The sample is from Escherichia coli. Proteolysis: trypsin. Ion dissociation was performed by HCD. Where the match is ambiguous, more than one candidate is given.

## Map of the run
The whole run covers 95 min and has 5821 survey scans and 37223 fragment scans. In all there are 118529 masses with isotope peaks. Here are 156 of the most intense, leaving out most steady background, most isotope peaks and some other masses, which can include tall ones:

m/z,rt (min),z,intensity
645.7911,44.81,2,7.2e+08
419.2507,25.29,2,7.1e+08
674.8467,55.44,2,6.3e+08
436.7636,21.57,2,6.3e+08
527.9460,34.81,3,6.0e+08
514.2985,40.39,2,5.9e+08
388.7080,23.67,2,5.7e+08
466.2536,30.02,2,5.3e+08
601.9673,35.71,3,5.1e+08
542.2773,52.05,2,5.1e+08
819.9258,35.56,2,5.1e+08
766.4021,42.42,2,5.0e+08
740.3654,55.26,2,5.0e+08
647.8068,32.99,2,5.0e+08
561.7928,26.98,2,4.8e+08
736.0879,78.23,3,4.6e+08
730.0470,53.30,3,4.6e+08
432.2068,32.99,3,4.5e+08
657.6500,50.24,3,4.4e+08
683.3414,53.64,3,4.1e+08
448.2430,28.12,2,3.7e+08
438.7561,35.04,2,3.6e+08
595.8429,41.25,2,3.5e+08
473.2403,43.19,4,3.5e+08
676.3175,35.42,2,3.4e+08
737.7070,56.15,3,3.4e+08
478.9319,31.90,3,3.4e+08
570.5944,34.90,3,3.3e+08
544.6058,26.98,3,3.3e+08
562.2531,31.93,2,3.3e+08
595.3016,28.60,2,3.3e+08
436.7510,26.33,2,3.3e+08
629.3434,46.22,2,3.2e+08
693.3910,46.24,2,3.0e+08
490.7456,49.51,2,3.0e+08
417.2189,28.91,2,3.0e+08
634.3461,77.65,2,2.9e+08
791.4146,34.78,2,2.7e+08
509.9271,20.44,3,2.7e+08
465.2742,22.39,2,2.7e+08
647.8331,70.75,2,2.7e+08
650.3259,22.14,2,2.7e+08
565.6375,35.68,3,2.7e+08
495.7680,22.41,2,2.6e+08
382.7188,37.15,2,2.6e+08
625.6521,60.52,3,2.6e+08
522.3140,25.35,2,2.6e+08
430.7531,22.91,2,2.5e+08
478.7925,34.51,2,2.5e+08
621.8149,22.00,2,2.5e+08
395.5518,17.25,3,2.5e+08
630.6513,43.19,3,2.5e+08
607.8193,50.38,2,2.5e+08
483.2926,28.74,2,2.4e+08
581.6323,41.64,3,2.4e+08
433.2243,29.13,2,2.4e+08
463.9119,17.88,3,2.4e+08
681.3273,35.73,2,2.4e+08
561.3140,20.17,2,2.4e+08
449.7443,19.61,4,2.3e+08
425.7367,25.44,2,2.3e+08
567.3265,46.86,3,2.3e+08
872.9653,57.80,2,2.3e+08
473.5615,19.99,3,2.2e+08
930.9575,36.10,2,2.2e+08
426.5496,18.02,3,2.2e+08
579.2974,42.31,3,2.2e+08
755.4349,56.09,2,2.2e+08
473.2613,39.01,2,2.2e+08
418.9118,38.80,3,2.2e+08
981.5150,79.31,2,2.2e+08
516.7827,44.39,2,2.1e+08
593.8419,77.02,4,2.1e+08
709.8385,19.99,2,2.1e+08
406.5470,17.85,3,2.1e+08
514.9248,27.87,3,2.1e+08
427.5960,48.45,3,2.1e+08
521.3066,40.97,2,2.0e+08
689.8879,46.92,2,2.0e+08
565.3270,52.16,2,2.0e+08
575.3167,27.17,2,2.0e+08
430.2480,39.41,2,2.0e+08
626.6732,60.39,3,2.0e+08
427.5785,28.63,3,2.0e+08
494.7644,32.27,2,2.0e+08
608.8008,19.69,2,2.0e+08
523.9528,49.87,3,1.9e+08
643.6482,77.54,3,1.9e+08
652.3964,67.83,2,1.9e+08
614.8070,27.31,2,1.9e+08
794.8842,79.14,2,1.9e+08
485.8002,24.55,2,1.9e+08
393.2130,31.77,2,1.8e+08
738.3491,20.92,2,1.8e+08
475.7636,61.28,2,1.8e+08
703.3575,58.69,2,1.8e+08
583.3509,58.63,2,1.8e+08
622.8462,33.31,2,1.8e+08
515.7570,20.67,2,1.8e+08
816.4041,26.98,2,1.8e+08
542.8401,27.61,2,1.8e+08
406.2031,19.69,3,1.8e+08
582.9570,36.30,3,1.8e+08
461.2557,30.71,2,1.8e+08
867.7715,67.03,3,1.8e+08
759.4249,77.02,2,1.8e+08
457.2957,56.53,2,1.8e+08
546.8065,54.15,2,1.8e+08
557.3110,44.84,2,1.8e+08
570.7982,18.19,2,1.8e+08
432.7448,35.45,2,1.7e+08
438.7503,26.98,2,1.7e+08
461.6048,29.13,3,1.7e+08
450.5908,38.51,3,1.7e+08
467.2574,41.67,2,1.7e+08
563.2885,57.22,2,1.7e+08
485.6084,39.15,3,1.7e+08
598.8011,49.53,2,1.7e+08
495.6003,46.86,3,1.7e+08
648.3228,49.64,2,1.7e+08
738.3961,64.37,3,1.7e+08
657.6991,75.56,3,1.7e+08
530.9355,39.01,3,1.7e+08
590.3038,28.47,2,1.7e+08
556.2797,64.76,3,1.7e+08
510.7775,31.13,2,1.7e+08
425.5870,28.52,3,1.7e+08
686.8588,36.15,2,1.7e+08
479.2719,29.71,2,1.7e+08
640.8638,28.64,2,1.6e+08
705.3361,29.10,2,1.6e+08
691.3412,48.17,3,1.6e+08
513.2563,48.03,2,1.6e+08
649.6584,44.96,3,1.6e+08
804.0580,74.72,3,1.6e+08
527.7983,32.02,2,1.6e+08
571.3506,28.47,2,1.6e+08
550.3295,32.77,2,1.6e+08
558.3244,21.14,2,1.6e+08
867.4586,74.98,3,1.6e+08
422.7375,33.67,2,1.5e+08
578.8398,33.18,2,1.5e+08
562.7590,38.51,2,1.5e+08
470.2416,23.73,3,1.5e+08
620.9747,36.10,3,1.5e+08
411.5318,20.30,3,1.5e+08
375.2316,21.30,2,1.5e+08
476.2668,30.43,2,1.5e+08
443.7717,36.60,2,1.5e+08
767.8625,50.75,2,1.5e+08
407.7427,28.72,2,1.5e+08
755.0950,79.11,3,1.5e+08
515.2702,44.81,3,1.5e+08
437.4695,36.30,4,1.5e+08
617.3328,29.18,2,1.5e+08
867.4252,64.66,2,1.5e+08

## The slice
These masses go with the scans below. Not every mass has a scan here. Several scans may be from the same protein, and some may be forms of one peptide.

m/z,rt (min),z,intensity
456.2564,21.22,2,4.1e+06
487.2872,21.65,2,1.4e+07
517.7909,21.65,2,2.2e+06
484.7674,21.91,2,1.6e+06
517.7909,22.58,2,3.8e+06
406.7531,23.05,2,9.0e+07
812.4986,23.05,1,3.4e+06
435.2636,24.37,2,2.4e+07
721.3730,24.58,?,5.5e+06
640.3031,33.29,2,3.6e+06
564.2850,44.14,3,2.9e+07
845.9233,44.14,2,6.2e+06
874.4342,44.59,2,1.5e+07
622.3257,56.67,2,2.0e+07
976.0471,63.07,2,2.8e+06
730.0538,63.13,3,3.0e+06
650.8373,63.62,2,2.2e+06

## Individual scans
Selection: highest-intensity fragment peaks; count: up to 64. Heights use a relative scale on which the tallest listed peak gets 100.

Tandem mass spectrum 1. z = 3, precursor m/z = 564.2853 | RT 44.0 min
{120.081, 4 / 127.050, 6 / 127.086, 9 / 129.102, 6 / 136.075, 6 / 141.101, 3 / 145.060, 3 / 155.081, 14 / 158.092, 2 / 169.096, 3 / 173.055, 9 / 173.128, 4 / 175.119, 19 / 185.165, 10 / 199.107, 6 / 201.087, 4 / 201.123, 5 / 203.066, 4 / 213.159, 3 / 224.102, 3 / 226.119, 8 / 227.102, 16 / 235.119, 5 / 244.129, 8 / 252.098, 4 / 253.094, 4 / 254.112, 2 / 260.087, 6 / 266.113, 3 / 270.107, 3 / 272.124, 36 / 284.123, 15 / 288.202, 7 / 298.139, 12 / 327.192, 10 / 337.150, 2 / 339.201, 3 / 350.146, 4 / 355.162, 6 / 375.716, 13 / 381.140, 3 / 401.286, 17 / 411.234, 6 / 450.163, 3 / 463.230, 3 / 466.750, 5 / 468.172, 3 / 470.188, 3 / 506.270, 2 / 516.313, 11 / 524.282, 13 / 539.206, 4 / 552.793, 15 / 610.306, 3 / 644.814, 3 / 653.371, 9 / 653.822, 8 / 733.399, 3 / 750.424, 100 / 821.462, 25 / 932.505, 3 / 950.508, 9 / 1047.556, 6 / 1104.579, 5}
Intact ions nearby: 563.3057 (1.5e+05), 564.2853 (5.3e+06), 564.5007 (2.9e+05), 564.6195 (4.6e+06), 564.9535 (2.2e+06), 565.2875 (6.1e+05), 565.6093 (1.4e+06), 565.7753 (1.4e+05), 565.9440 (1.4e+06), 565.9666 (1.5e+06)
Fragment annotation: y1 +R = 175.119; y2 +L = 288.202; y3 +I = 401.286; y4 +D = 516.313; y5 +H = 653.371; y5++ = 327.192; y6 +P = 750.424; y6++ = 375.716; y7 +A = 821.462; y7++ = 411.234; y8 +E = 950.508; y9 +P = 1047.556; y9++ = 524.282; y10 +G = 1104.579; y10++ = 552.793; y11++ +D = 610.306; y12++ +S = 653.822; b2 +GD = 173.055; b3 +V = 272.124; y1-NH3 = 158.092; y6-NH3 = 733.399; y8-H2O++ = 466.750; y12-H2O++ = 644.814; b3-H2O = 254.112; a2 = 145.060; a3 = 244.129; int. GP-CO = 127.086; int. AP-CO = 141.101; int. GP = 155.081; int. AP = 169.096; int. IS-CO = 173.128; int. VI-CO = 185.165; int. PE-CO = 199.107; int. EA = 201.087; int. IS = 201.123; int. SD = 203.066; int. VI = 213.159; int. PE = 227.102; int. PH = 235.119; int. HD = 253.094; int. SDG = 260.087; int. GPE-H2O = 266.113; int. DGP = 270.107; int. GPE = 284.123; int. PEA = 298.139; int. PHD = 350.146; int. GPEA = 355.162; int. PHDI = 463.230
Best candidate: GDVISDGPEAPHDILR 99%

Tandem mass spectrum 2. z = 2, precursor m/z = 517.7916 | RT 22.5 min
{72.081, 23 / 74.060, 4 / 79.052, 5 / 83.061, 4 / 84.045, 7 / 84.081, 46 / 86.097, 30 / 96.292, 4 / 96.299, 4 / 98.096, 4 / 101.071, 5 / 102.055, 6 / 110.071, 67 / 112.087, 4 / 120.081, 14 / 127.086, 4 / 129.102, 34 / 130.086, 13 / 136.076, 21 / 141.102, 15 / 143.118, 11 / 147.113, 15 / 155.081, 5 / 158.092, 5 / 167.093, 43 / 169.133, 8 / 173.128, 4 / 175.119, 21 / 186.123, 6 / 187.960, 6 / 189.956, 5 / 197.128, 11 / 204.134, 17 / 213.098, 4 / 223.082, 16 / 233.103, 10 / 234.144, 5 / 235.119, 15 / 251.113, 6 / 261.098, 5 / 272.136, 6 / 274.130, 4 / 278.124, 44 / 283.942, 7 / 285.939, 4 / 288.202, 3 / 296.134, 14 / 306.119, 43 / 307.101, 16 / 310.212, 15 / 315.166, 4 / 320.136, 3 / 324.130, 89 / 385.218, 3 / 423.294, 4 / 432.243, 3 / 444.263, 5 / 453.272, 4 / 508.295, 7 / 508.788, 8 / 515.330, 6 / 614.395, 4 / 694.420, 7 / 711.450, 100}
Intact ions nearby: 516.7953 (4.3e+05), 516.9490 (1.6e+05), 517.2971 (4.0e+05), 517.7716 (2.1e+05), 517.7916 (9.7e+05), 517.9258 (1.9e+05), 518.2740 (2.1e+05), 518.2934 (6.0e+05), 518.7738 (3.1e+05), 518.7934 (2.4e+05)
Fragment annotation: y1 +R = 175.119; y4 +LLN = 515.330; y5 +V = 614.395; y6 +P = 711.450; y7++ +H(+57.02) = 453.272; b2 +EH(+57.02) = 324.130; y1-NH3 = 158.092; y2-NH3 = 272.136; y3-NH3 = 385.218; y6-NH3 = 694.420; b2-H2O = 306.119; a1 = 102.055; a2 = 296.134; p-H2O++ = 508.788; int. PV-CO = 169.133; int. PV = 197.128; int. PVL = 310.212; int. PVLL = 423.294; Imm-V = 72.081; Imm-E-H2O = 84.045; Imm-L/I = 86.097; Imm-H = 110.071; Imm-R-NH3 = 112.087
Best candidate: EH(+57.02)PVLLNR 65%

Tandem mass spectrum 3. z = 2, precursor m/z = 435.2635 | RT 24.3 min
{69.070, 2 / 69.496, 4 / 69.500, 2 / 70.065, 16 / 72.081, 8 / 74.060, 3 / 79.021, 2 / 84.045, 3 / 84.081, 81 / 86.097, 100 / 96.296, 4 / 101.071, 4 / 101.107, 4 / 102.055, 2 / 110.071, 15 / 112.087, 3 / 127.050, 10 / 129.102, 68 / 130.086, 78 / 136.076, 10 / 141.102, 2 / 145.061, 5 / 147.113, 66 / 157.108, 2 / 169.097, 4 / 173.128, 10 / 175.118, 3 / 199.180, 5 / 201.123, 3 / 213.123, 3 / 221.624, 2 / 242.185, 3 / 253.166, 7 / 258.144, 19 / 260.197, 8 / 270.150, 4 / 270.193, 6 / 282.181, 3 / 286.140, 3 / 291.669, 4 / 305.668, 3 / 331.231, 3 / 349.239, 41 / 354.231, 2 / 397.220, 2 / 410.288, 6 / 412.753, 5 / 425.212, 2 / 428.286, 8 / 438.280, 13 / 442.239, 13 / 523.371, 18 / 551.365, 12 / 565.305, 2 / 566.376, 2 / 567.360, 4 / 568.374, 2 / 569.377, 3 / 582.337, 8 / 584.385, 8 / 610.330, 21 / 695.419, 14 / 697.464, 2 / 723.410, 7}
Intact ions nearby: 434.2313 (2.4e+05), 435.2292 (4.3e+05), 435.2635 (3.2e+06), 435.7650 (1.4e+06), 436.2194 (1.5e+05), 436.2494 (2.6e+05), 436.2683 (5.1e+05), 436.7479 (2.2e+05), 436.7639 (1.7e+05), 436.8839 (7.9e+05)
Fragment annotation: y1 +K = 147.113; y2 +L = 260.197; y3 +A = 331.231; y4 +P = 428.286; y5 +R = 584.385; y6 +L = 697.464; y6++ = 349.239; b2 +(+57.02)-DL = 286.140; b3 +R = 442.239; b4++ +P = 270.150; b5 +A = 610.330; b5++ = 305.668; b6 +L = 723.410; y1-H2O = 129.102; y1-NH3 = 130.086; y2-H2O = 242.185; y5-NH3 = 567.360; b3-NH3 = 425.212; a1 = 145.061; a2 = 258.144; a5 = 582.337; a6 = 695.419; int. PA-CO = 141.102; int. PA = 169.097; int. LR = 270.193; int. PAL = 282.181; int. LRPA = 438.280; Imm-P = 70.065; Imm-K-NH3 = 84.081; Imm-L/I = 86.097; Imm-K = 101.107; Imm-R-NH3 = 112.087
Best candidate: (+57.02)-DLRPALK 80%; alternatively D(+57.02)LRPALK 10%
Localization is not certain.

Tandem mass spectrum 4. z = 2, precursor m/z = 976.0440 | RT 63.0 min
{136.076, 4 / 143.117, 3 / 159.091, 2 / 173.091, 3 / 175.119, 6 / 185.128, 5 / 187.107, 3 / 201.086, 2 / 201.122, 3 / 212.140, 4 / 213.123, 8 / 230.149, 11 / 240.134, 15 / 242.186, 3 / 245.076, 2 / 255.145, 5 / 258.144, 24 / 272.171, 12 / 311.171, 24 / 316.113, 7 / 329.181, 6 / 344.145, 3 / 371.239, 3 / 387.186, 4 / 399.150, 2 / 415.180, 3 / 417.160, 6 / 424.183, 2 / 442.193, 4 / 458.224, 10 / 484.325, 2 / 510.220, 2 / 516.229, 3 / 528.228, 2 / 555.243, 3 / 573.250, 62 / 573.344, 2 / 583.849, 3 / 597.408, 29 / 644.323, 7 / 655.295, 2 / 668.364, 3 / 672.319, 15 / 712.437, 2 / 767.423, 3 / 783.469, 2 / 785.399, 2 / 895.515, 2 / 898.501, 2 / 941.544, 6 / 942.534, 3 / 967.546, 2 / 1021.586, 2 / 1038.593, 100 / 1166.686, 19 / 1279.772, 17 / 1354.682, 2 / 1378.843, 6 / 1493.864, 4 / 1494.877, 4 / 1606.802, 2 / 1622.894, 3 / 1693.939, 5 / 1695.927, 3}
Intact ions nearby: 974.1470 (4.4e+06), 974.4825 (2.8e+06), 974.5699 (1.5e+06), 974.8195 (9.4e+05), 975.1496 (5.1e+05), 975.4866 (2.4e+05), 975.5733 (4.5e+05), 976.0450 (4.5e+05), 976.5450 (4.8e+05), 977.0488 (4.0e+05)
Fragment annotation: y1 +R = 175.119; y2 +P = 272.171; y3 +V = 371.239; y4 +L = 484.325; y5 +I = 597.408; y6 +D = 712.437; y7 +A = 783.469; y9 +GT = 941.544; y10 +P = 1038.593; y11 +K = 1166.686; y11++ = 583.849; y12 +L = 1279.772; y13 +V = 1378.843; y14 +D = 1493.864; y15 +E = 1622.894; y16 +A = 1693.939; b2 +(+57.02)-VT = 258.144; b3 +A = 329.181; b4 +E = 458.224; b5 +D = 573.250; b6 +V = 672.319; b7 +L = 785.399; b13 = 1354.682; y2-NH3 = 255.145; b2-H2O = 240.134; b3-H2O = 311.171; b5-H2O = 555.243; a2 = 230.149; a6 = 644.323; int. TA = 173.091; int. AE = 201.086; int. LK = 242.186; int. ED = 245.076; int. AED = 316.113; int. EDV = 344.145; int. AEDV = 415.180; int. TAED = 417.160; int. PGTAD = 442.193; y14 M+1 = 1494.877
Best candidate: (+57.02)-VTAEDVLKPGTADILVPR 70%

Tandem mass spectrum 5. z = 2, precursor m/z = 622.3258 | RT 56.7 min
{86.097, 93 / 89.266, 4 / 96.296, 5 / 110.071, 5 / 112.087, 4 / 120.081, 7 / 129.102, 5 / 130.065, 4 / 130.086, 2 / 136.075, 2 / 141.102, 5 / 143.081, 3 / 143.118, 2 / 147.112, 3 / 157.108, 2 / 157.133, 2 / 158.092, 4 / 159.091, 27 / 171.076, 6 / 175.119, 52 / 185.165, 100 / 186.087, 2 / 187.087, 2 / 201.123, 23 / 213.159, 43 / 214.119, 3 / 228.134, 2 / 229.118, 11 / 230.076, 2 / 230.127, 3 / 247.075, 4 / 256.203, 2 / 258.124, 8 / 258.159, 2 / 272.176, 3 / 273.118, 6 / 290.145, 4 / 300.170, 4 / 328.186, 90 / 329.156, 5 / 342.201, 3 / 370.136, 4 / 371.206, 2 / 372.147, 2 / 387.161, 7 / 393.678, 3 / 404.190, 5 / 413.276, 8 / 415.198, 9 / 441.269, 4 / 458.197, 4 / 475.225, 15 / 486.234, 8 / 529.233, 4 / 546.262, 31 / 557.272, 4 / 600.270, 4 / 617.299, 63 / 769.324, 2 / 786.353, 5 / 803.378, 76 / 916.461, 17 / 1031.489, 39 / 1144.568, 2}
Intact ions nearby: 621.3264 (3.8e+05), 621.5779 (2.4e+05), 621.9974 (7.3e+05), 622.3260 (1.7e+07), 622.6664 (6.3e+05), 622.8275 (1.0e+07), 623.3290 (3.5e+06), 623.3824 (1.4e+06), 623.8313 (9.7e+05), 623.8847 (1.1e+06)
Fragment annotation: y1 +R = 175.119; y2 +D = 290.145; y3 +N = 404.190; y4 +A = 475.225; y5 +A = 546.262; y6 +A = 617.299; y7 +W = 803.378; y8 +I = 916.461; y9 +D = 1031.489; y10 +I = 1144.568; b2 +VI = 213.159; b3 +D = 328.186; b4 +I = 441.269; y1-H2O = 157.108; y1-NH3 = 158.092; y2-NH3 = 273.118; y3-NH3 = 387.161; y4-NH3 = 458.197; y5-NH3 = 529.233; y6-NH3 = 600.270; y7-NH3 = 786.353; y7-NH3++ = 393.678; a2 = 185.165; a4 = 413.276; int. AA = 143.081; int. AN = 186.087; int. ID-CO = 201.123; int. AAA = 214.119; int. ID = 229.118; int. ND = 230.076; int. WA-CO = 230.127; int. WA = 258.124; int. IW-CO = 272.176; int. IW = 300.170; int. IDI = 342.201; int. IWA = 371.206; int. DIW = 415.198; int. DIWA = 486.234; Imm-L/I = 86.097; Imm-R-NH3 = 112.087; Imm-W = 159.091
Best candidate: VIDIWAAANDR 99%

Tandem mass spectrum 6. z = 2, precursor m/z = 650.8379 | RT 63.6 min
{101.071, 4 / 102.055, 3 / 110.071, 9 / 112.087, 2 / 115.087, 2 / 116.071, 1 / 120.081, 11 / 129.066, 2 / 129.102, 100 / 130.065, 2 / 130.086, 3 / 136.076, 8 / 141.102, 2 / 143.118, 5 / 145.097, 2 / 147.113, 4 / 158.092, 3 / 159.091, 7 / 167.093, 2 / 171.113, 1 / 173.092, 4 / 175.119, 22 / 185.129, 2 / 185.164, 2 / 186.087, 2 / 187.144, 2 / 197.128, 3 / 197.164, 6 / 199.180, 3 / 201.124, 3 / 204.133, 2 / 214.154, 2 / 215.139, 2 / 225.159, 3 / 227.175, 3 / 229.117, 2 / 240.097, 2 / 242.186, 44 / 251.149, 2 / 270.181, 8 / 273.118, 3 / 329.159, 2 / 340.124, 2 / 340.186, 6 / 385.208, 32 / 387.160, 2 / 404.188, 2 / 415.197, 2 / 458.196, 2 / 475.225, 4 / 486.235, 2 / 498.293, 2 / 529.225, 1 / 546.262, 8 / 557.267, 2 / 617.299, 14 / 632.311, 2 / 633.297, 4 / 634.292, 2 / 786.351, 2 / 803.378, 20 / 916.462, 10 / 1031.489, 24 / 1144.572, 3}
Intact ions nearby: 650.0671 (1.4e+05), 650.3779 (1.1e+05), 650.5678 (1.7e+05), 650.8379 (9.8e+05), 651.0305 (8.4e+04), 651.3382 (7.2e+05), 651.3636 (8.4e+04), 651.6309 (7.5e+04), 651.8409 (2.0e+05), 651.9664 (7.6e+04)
Compared with scan 5, the neutral mass is about 57.02 Da heavier. Recurring here: scan 5's y3, y4, y5, y6, y7, y8, y9 and y10. Moved by the same mass: scan 5's b2 to 270.181, b3 to 385.208, b4 to 498.293.
Fragment annotation: y1 +R = 175.119; y3 +ND = 404.188; y4 +A = 475.225; y5 +A = 546.262; y6 +A = 617.299; y7 +W = 803.378; y8 +I = 916.462; y9 +D = 1031.489; y10 +I = 1144.572; b2 +(+57.02)-VI = 270.181; b3 +D = 385.208; b4 +I = 498.293; y1-NH3 = 158.092; y2-NH3 = 273.118; y3-NH3 = 387.160; y4-NH3 = 458.196; y7-NH3 = 786.351; a1 = 129.102; a2 = 242.186; int. AN = 186.087; int. ID-CO = 201.124; int. ID = 229.117; int. WAA = 329.159; int. DIW = 415.197; int. DIWA = 486.235; Imm-R-NH3 = 112.087; Imm-W = 159.091
Best candidate: (+57.02)-VIDIWAAANDR 90%

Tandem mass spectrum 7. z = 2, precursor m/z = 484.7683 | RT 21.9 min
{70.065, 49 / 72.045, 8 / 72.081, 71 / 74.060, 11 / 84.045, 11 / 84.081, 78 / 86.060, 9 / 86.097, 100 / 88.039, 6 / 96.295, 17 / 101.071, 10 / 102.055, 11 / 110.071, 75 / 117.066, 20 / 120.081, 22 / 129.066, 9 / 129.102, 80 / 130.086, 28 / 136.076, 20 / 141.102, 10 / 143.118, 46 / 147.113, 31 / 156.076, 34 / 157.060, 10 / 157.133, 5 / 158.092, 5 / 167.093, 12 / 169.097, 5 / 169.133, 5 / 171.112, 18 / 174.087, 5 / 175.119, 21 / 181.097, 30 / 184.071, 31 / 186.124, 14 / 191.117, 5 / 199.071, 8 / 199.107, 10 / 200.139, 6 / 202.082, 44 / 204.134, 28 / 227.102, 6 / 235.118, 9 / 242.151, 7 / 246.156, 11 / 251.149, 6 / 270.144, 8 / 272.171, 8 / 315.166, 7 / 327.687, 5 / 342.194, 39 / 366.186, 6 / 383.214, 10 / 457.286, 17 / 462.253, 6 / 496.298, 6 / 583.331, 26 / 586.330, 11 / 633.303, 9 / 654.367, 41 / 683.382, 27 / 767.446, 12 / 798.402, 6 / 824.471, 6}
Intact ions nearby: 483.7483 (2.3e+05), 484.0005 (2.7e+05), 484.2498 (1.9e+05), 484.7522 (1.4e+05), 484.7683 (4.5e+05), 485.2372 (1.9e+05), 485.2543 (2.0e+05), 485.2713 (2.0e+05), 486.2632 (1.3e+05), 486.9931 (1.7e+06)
Fragment annotation: y1 +R = 175.119; y2 +A = 246.156; y3 +H = 383.214; y4 +L = 496.298; y5 +S = 583.331; y6 +A = 654.367; y6++ = 327.687; y7 +L = 767.446; y8 +G = 824.471; b2 +(+57.02)-SG = 202.082; b3 +L = 315.166; y1-NH3 = 158.092; y3-NH3 = 366.186; b2-H2O = 184.071; a1 = 117.066; a2 = 174.087; int. GLA = 242.151; Imm-L/I = 86.097; Imm-H = 110.071
Best candidate: (+57.02)-SGLASLHAR 80%

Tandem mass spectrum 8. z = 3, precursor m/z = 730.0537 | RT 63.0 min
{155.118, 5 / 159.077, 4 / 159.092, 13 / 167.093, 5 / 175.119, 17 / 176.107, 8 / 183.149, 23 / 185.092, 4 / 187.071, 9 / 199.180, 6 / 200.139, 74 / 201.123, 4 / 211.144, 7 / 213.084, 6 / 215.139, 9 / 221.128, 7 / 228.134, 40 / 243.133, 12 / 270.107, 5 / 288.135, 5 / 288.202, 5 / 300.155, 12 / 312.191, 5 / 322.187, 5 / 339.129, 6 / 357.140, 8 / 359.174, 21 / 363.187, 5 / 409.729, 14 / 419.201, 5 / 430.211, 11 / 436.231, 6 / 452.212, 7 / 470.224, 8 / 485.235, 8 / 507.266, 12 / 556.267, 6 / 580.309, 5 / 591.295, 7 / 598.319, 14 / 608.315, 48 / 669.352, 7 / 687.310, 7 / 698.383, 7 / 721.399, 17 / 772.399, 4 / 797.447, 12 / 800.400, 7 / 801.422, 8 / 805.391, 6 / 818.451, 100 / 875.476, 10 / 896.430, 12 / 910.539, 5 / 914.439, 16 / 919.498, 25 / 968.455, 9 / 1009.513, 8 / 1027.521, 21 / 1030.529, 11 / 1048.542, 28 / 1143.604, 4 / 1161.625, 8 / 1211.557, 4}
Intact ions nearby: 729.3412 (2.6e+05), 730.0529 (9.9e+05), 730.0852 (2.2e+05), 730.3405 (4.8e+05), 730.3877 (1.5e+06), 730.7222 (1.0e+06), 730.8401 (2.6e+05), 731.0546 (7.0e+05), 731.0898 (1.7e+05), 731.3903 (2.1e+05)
Fragment annotation: y1 +R = 175.119; y2 +F = 322.187; y3 +N = 436.231; y4 +A = 507.266; y5 +T = 608.315; y6 +I = 721.399; y7 +P = 818.451; y7++ = 409.729; y8 +T = 919.498; y9 +E = 1048.542; y10 +I = 1161.625; b2 +(+57.02)-GL = 228.134; b3 +M = 359.174; b4 +A = 430.211; b9 = 914.439; b10 +I = 1027.521; y3-NH3 = 419.201; y7-NH3 = 801.422; y9-H2O = 1030.529; y10-H2O = 1143.604; b9-H2O = 896.430; b10-H2O = 1009.513; a2 = 200.139; int. PI-CO = 183.149; int. SI = 201.123; int. PI = 211.144; int. IT = 215.139; int. IE = 243.133; int. PDG = 270.107; int. TPI = 312.191; int. PDGS = 357.140; int. PDGSI = 470.224
Best candidate: (+57.02)-GLMAKPDGSIIETPITANFR 75%

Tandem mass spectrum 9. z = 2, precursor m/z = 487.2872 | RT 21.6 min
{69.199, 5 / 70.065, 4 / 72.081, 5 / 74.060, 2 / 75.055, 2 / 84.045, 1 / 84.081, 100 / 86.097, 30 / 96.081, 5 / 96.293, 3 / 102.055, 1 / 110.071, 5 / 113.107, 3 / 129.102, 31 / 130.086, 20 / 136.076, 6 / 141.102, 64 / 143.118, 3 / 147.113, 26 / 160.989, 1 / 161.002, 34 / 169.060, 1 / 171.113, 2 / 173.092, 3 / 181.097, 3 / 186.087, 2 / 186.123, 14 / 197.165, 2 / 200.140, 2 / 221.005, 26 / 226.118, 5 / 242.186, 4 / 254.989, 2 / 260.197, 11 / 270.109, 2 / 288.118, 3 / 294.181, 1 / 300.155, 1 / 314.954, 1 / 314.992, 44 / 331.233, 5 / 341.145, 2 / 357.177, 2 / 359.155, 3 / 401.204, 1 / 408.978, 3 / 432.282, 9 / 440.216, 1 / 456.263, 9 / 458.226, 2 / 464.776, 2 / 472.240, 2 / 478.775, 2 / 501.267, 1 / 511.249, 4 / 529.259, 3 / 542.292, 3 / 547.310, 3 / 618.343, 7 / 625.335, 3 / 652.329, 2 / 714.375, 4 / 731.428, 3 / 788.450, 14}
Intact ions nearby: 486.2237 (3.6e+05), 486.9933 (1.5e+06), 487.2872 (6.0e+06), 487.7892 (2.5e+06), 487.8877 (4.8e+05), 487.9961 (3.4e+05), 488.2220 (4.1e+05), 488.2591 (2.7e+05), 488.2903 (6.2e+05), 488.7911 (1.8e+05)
Fragment annotation: y1 +K = 147.113; y2 +L = 260.197; y3 +A = 331.233; y4 +T = 432.282; y5 +D = 547.310; y6 +A = 618.343; y7 +L = 731.428; y8 +G = 788.450; b1 +(+57.02)-K = 186.123; b5 = 542.292; b7 +TA = 714.375; y1-H2O = 129.102; y1-NH3 = 130.086; y2-H2O = 242.186; b2-NH3 = 226.118; b6-H2O = 625.335; p-NH3++ = 478.775; int. ADT-H2O = 270.109; int. ADT = 288.118; int. LAD = 300.155; int. GLAD = 357.177; int. ADTA = 359.155; int. LADT = 401.204; Imm-T = 74.060; Imm-K-NH3 = 84.081; Imm-L/I = 86.097
Best candidate: (+57.02)-KGLADTALK 70%; alternatively K(+57.02)GLADTALK 20%
Localization is not certain.

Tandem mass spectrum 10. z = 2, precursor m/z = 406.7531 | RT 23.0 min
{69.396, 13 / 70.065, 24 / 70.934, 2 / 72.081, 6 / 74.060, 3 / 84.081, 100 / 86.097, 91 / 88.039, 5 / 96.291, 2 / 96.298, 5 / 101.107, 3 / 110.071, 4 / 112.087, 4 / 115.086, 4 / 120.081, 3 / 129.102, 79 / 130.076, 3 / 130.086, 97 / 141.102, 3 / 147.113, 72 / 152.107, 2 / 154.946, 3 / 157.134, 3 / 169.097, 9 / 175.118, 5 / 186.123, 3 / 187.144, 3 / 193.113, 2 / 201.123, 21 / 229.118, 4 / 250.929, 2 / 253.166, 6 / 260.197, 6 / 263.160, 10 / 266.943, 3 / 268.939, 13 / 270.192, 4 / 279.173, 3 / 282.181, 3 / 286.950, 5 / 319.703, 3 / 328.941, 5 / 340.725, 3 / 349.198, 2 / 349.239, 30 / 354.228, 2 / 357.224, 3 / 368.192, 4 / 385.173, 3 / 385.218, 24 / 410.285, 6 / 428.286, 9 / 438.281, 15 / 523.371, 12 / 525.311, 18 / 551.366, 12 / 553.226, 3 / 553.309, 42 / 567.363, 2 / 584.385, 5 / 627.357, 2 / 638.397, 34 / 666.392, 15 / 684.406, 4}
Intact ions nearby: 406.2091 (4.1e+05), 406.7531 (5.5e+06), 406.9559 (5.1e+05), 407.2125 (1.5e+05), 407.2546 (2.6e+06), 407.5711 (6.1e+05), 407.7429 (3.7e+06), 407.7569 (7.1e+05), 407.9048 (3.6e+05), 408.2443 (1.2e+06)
Fragment annotation: y1 +K = 147.113; y2 +L = 260.197; y4 +PA = 428.286; y5 +R = 584.385; y6++ +L = 349.239; b2 +DL = 229.118; b3 +R = 385.218; b5 +PA = 553.309; b6 +L = 666.392; y1-H2O = 129.102; y1-NH3 = 130.086; y5-NH3 = 567.363; y6-NH3++ = 340.725; b3-NH3 = 368.192; a1 = 88.039; a2 = 201.123; a3 = 357.224; a5 = 525.311; a6 = 638.397; int. PA-CO = 141.102; int. PA = 169.097; int. LR = 270.192; int. PAL = 282.181; int. LRPA = 438.281; Imm-P = 70.065; Imm-K-NH3 = 84.081; Imm-L/I = 86.097; Imm-K = 101.107; Imm-R-NH3 = 112.087
Best candidate: DLRPALK 99%

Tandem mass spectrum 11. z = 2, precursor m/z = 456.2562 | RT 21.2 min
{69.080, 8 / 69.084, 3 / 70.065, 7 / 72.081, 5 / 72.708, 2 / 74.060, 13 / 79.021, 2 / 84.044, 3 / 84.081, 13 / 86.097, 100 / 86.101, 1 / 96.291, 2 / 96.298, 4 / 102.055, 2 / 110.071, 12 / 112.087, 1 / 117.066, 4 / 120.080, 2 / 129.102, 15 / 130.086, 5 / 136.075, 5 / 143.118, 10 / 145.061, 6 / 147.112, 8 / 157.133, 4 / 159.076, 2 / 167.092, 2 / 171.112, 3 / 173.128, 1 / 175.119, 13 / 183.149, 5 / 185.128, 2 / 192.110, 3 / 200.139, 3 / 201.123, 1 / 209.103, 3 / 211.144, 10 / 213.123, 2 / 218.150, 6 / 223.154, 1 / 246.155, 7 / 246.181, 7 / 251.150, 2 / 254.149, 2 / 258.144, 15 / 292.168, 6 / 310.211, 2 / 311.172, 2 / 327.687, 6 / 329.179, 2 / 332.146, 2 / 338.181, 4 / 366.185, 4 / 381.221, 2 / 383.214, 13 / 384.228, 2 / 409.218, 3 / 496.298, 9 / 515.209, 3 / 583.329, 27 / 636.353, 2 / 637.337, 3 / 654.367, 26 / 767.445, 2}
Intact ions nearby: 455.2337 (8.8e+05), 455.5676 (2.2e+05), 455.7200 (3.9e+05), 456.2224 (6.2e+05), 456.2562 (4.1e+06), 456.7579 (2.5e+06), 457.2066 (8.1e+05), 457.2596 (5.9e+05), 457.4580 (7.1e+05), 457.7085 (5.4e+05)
Fragment annotation: y1 +R = 175.119; y2 +A = 246.155; y3 +H = 383.214; y4 +L = 496.298; y5 +S = 583.329; y5++ = 292.168; y6 +A = 654.367; y6++ = 327.687; y7 +L = 767.445; y7++ = 384.228; b2 +SG = 145.061; b3 +L = 258.144; b4 +A = 329.179; y3-NH3 = 366.185; y6-H2O = 636.353; y6-NH3 = 637.337; b4-H2O = 311.172; a2 = 117.066; int. GL-CO = 143.118; int. LA-CO = 157.133; int. AS = 159.076; int. GL = 171.112; int. SL-CO = 173.128; int. LA = 185.128; int. SL = 201.123; int. HA = 209.103; int. LH-CO = 223.154; int. LH = 251.150; int. SLH = 338.181; int. ASLH = 409.218; Imm-L/I = 86.097; Imm-H = 110.071; Imm-R-NH3 = 112.087
Best candidate: SGLASLHAR 99%

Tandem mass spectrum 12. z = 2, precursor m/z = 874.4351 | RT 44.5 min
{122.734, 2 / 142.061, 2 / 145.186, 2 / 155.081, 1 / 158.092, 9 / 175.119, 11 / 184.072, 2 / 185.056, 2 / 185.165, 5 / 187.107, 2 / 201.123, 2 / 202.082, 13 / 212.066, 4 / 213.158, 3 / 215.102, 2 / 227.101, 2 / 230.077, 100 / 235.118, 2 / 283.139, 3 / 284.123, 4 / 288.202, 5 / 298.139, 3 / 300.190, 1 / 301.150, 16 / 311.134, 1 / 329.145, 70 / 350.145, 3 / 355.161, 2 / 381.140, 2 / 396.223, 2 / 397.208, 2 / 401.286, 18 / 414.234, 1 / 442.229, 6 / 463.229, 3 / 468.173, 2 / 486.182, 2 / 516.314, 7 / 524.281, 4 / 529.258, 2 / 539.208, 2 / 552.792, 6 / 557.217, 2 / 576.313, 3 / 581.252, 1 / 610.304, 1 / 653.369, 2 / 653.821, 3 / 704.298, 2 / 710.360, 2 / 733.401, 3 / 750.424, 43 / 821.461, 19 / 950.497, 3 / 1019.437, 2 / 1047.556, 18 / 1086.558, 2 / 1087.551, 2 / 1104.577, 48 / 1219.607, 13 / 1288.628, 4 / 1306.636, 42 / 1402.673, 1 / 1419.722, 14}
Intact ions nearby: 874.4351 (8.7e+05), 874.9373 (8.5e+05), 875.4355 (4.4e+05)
Compared with scan 1, this peptide measures about 57.02 Da heavier. Recurring here: that scan's y7, y8, y9, y9++, y10, y10++, y11++ and y12++. Shifted by that mass: that scan's b2 to 230.077, b3 to 329.145.
Fragment annotation: y1 +R = 175.119; y2 +L = 288.202; y3 +I = 401.286; y4 +D = 516.314; y5 +H = 653.369; y6 +P = 750.424; y7 +A = 821.461; y8 +E = 950.497; y9 +P = 1047.556; y9++ = 524.281; y10 +G = 1104.577; y10++ = 552.792; y11 +D = 1219.607; y11++ = 610.304; y12 +S = 1306.636; y12++ = 653.821; y13 +I = 1419.722; y13++ = 710.360; b2 +(+57.02)-GD = 230.077; b3 +V = 329.145; b4 +I = 442.229; b5 +S = 529.258; y1-NH3 = 158.092; y6-NH3 = 733.401; y10-H2O = 1086.558; y10-NH3 = 1087.551; y12-H2O = 1288.628; b2-H2O = 212.066; b3-H2O = 311.134; a2 = 202.082; a3 = 301.150; a4 = 414.234; int. GP = 155.081; int. VI-CO = 185.165; int. DV-CO = 187.107; int. IS = 201.123; int. VI = 213.158; int. DV = 215.102; int. PE = 227.101; int. PH = 235.118; int. GPE = 284.123; int. PEA = 298.139; int. VIS = 300.190; int. PHD = 350.145; int. GPEA = 355.161; int. PHDI = 463.229; int. PHDIL = 576.313
Best candidate: (+57.02)-GDVISDGPEAPHDILR 70%

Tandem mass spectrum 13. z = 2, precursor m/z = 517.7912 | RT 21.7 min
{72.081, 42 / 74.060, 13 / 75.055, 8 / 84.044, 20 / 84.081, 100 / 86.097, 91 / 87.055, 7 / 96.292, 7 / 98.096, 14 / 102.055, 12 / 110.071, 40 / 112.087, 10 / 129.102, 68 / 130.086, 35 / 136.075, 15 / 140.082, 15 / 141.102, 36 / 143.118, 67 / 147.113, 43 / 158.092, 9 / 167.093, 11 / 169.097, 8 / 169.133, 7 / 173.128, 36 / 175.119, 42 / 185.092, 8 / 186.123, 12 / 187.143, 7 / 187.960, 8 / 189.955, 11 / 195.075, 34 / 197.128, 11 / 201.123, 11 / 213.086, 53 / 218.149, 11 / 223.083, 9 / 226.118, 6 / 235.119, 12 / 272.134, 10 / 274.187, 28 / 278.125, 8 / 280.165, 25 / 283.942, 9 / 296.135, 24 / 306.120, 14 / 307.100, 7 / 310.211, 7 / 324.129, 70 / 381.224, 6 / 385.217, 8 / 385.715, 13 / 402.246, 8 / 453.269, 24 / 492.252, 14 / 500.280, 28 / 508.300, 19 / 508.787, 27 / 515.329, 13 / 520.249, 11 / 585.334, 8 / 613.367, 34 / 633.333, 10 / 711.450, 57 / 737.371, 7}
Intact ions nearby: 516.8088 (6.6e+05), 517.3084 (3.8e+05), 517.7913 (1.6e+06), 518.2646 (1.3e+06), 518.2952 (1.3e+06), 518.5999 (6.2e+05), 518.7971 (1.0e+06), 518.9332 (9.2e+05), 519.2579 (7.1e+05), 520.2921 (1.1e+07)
Fragment annotation: y1 +R = 175.119; y3 +LN = 402.246; y4 +L = 515.329; y6 +PV = 711.450; y7++ +H(+57.02) = 453.269; b2 +EH(+57.02) = 324.129; b4 +PV = 520.249; b5 +L = 633.333; y1-NH3 = 158.092; y2-NH3 = 272.134; y3-NH3 = 385.217; b2-H2O = 306.120; a1 = 102.055; a2 = 296.135; a4 = 492.252; p-H2O++ = 508.787; int. PVL = 310.211; Imm-V = 72.081; Imm-E-H2O = 84.044; Imm-L/I = 86.097; Imm-N = 87.055; Imm-H = 110.071; Imm-R-NH3 = 112.087
Best candidate: EH(+57.02)PVLLNR 40%

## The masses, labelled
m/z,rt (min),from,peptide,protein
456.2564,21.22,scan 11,SGLASLHAR,rpoC
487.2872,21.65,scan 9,(+57.02)-KGLADTALK (site uncertain),rpoC
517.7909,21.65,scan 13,EH(+57.02)PVLLNR (only a guess),"rpoC, if the peptide is right"
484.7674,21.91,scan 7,(+57.02)-SGLASLHAR (uncertain),"rpoC, if the peptide is right"
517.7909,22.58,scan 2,EH(+57.02)PVLLNR (uncertain),"rpoC, if the peptide is right"
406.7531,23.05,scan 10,DLRPALK,rpoC
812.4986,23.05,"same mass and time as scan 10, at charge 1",DLRPALK,rpoC
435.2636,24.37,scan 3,(+57.02)-DLRPALK (site uncertain),rpoC
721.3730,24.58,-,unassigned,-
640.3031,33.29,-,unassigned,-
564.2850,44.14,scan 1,GDVISDGPEAPHDILR,rpoC
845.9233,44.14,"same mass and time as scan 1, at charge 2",GDVISDGPEAPHDILR,rpoC
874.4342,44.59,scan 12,(+57.02)-GDVISDGPEAPHDILR (uncertain),"rpoC, if the peptide is right"
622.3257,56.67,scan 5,VIDIWAAANDR,rpoC
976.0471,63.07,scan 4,(+57.02)-VTAEDVLKPGTADILVPR (uncertain),"rpoC, if the peptide is right"
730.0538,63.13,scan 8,(+57.02)-GLMAKPDGSIIETPITANFR (uncertain),"rpoC, if the peptide is right"
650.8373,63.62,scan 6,(+57.02)-VIDIWAAANDR,rpoC

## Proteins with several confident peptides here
- Scans 1, 3, 5, 6, 9, 10 and 11: 5 peptides of DNA-directed RNA polymerase subunit beta' (rpoC, P0A8T8). These scans cover residues 539-547, 682-692, 781-789, 1073-1079 and 1207-1222 of its 1407 residues. Scans 2, 4, 7, 8, 12 and 13 may belong here too.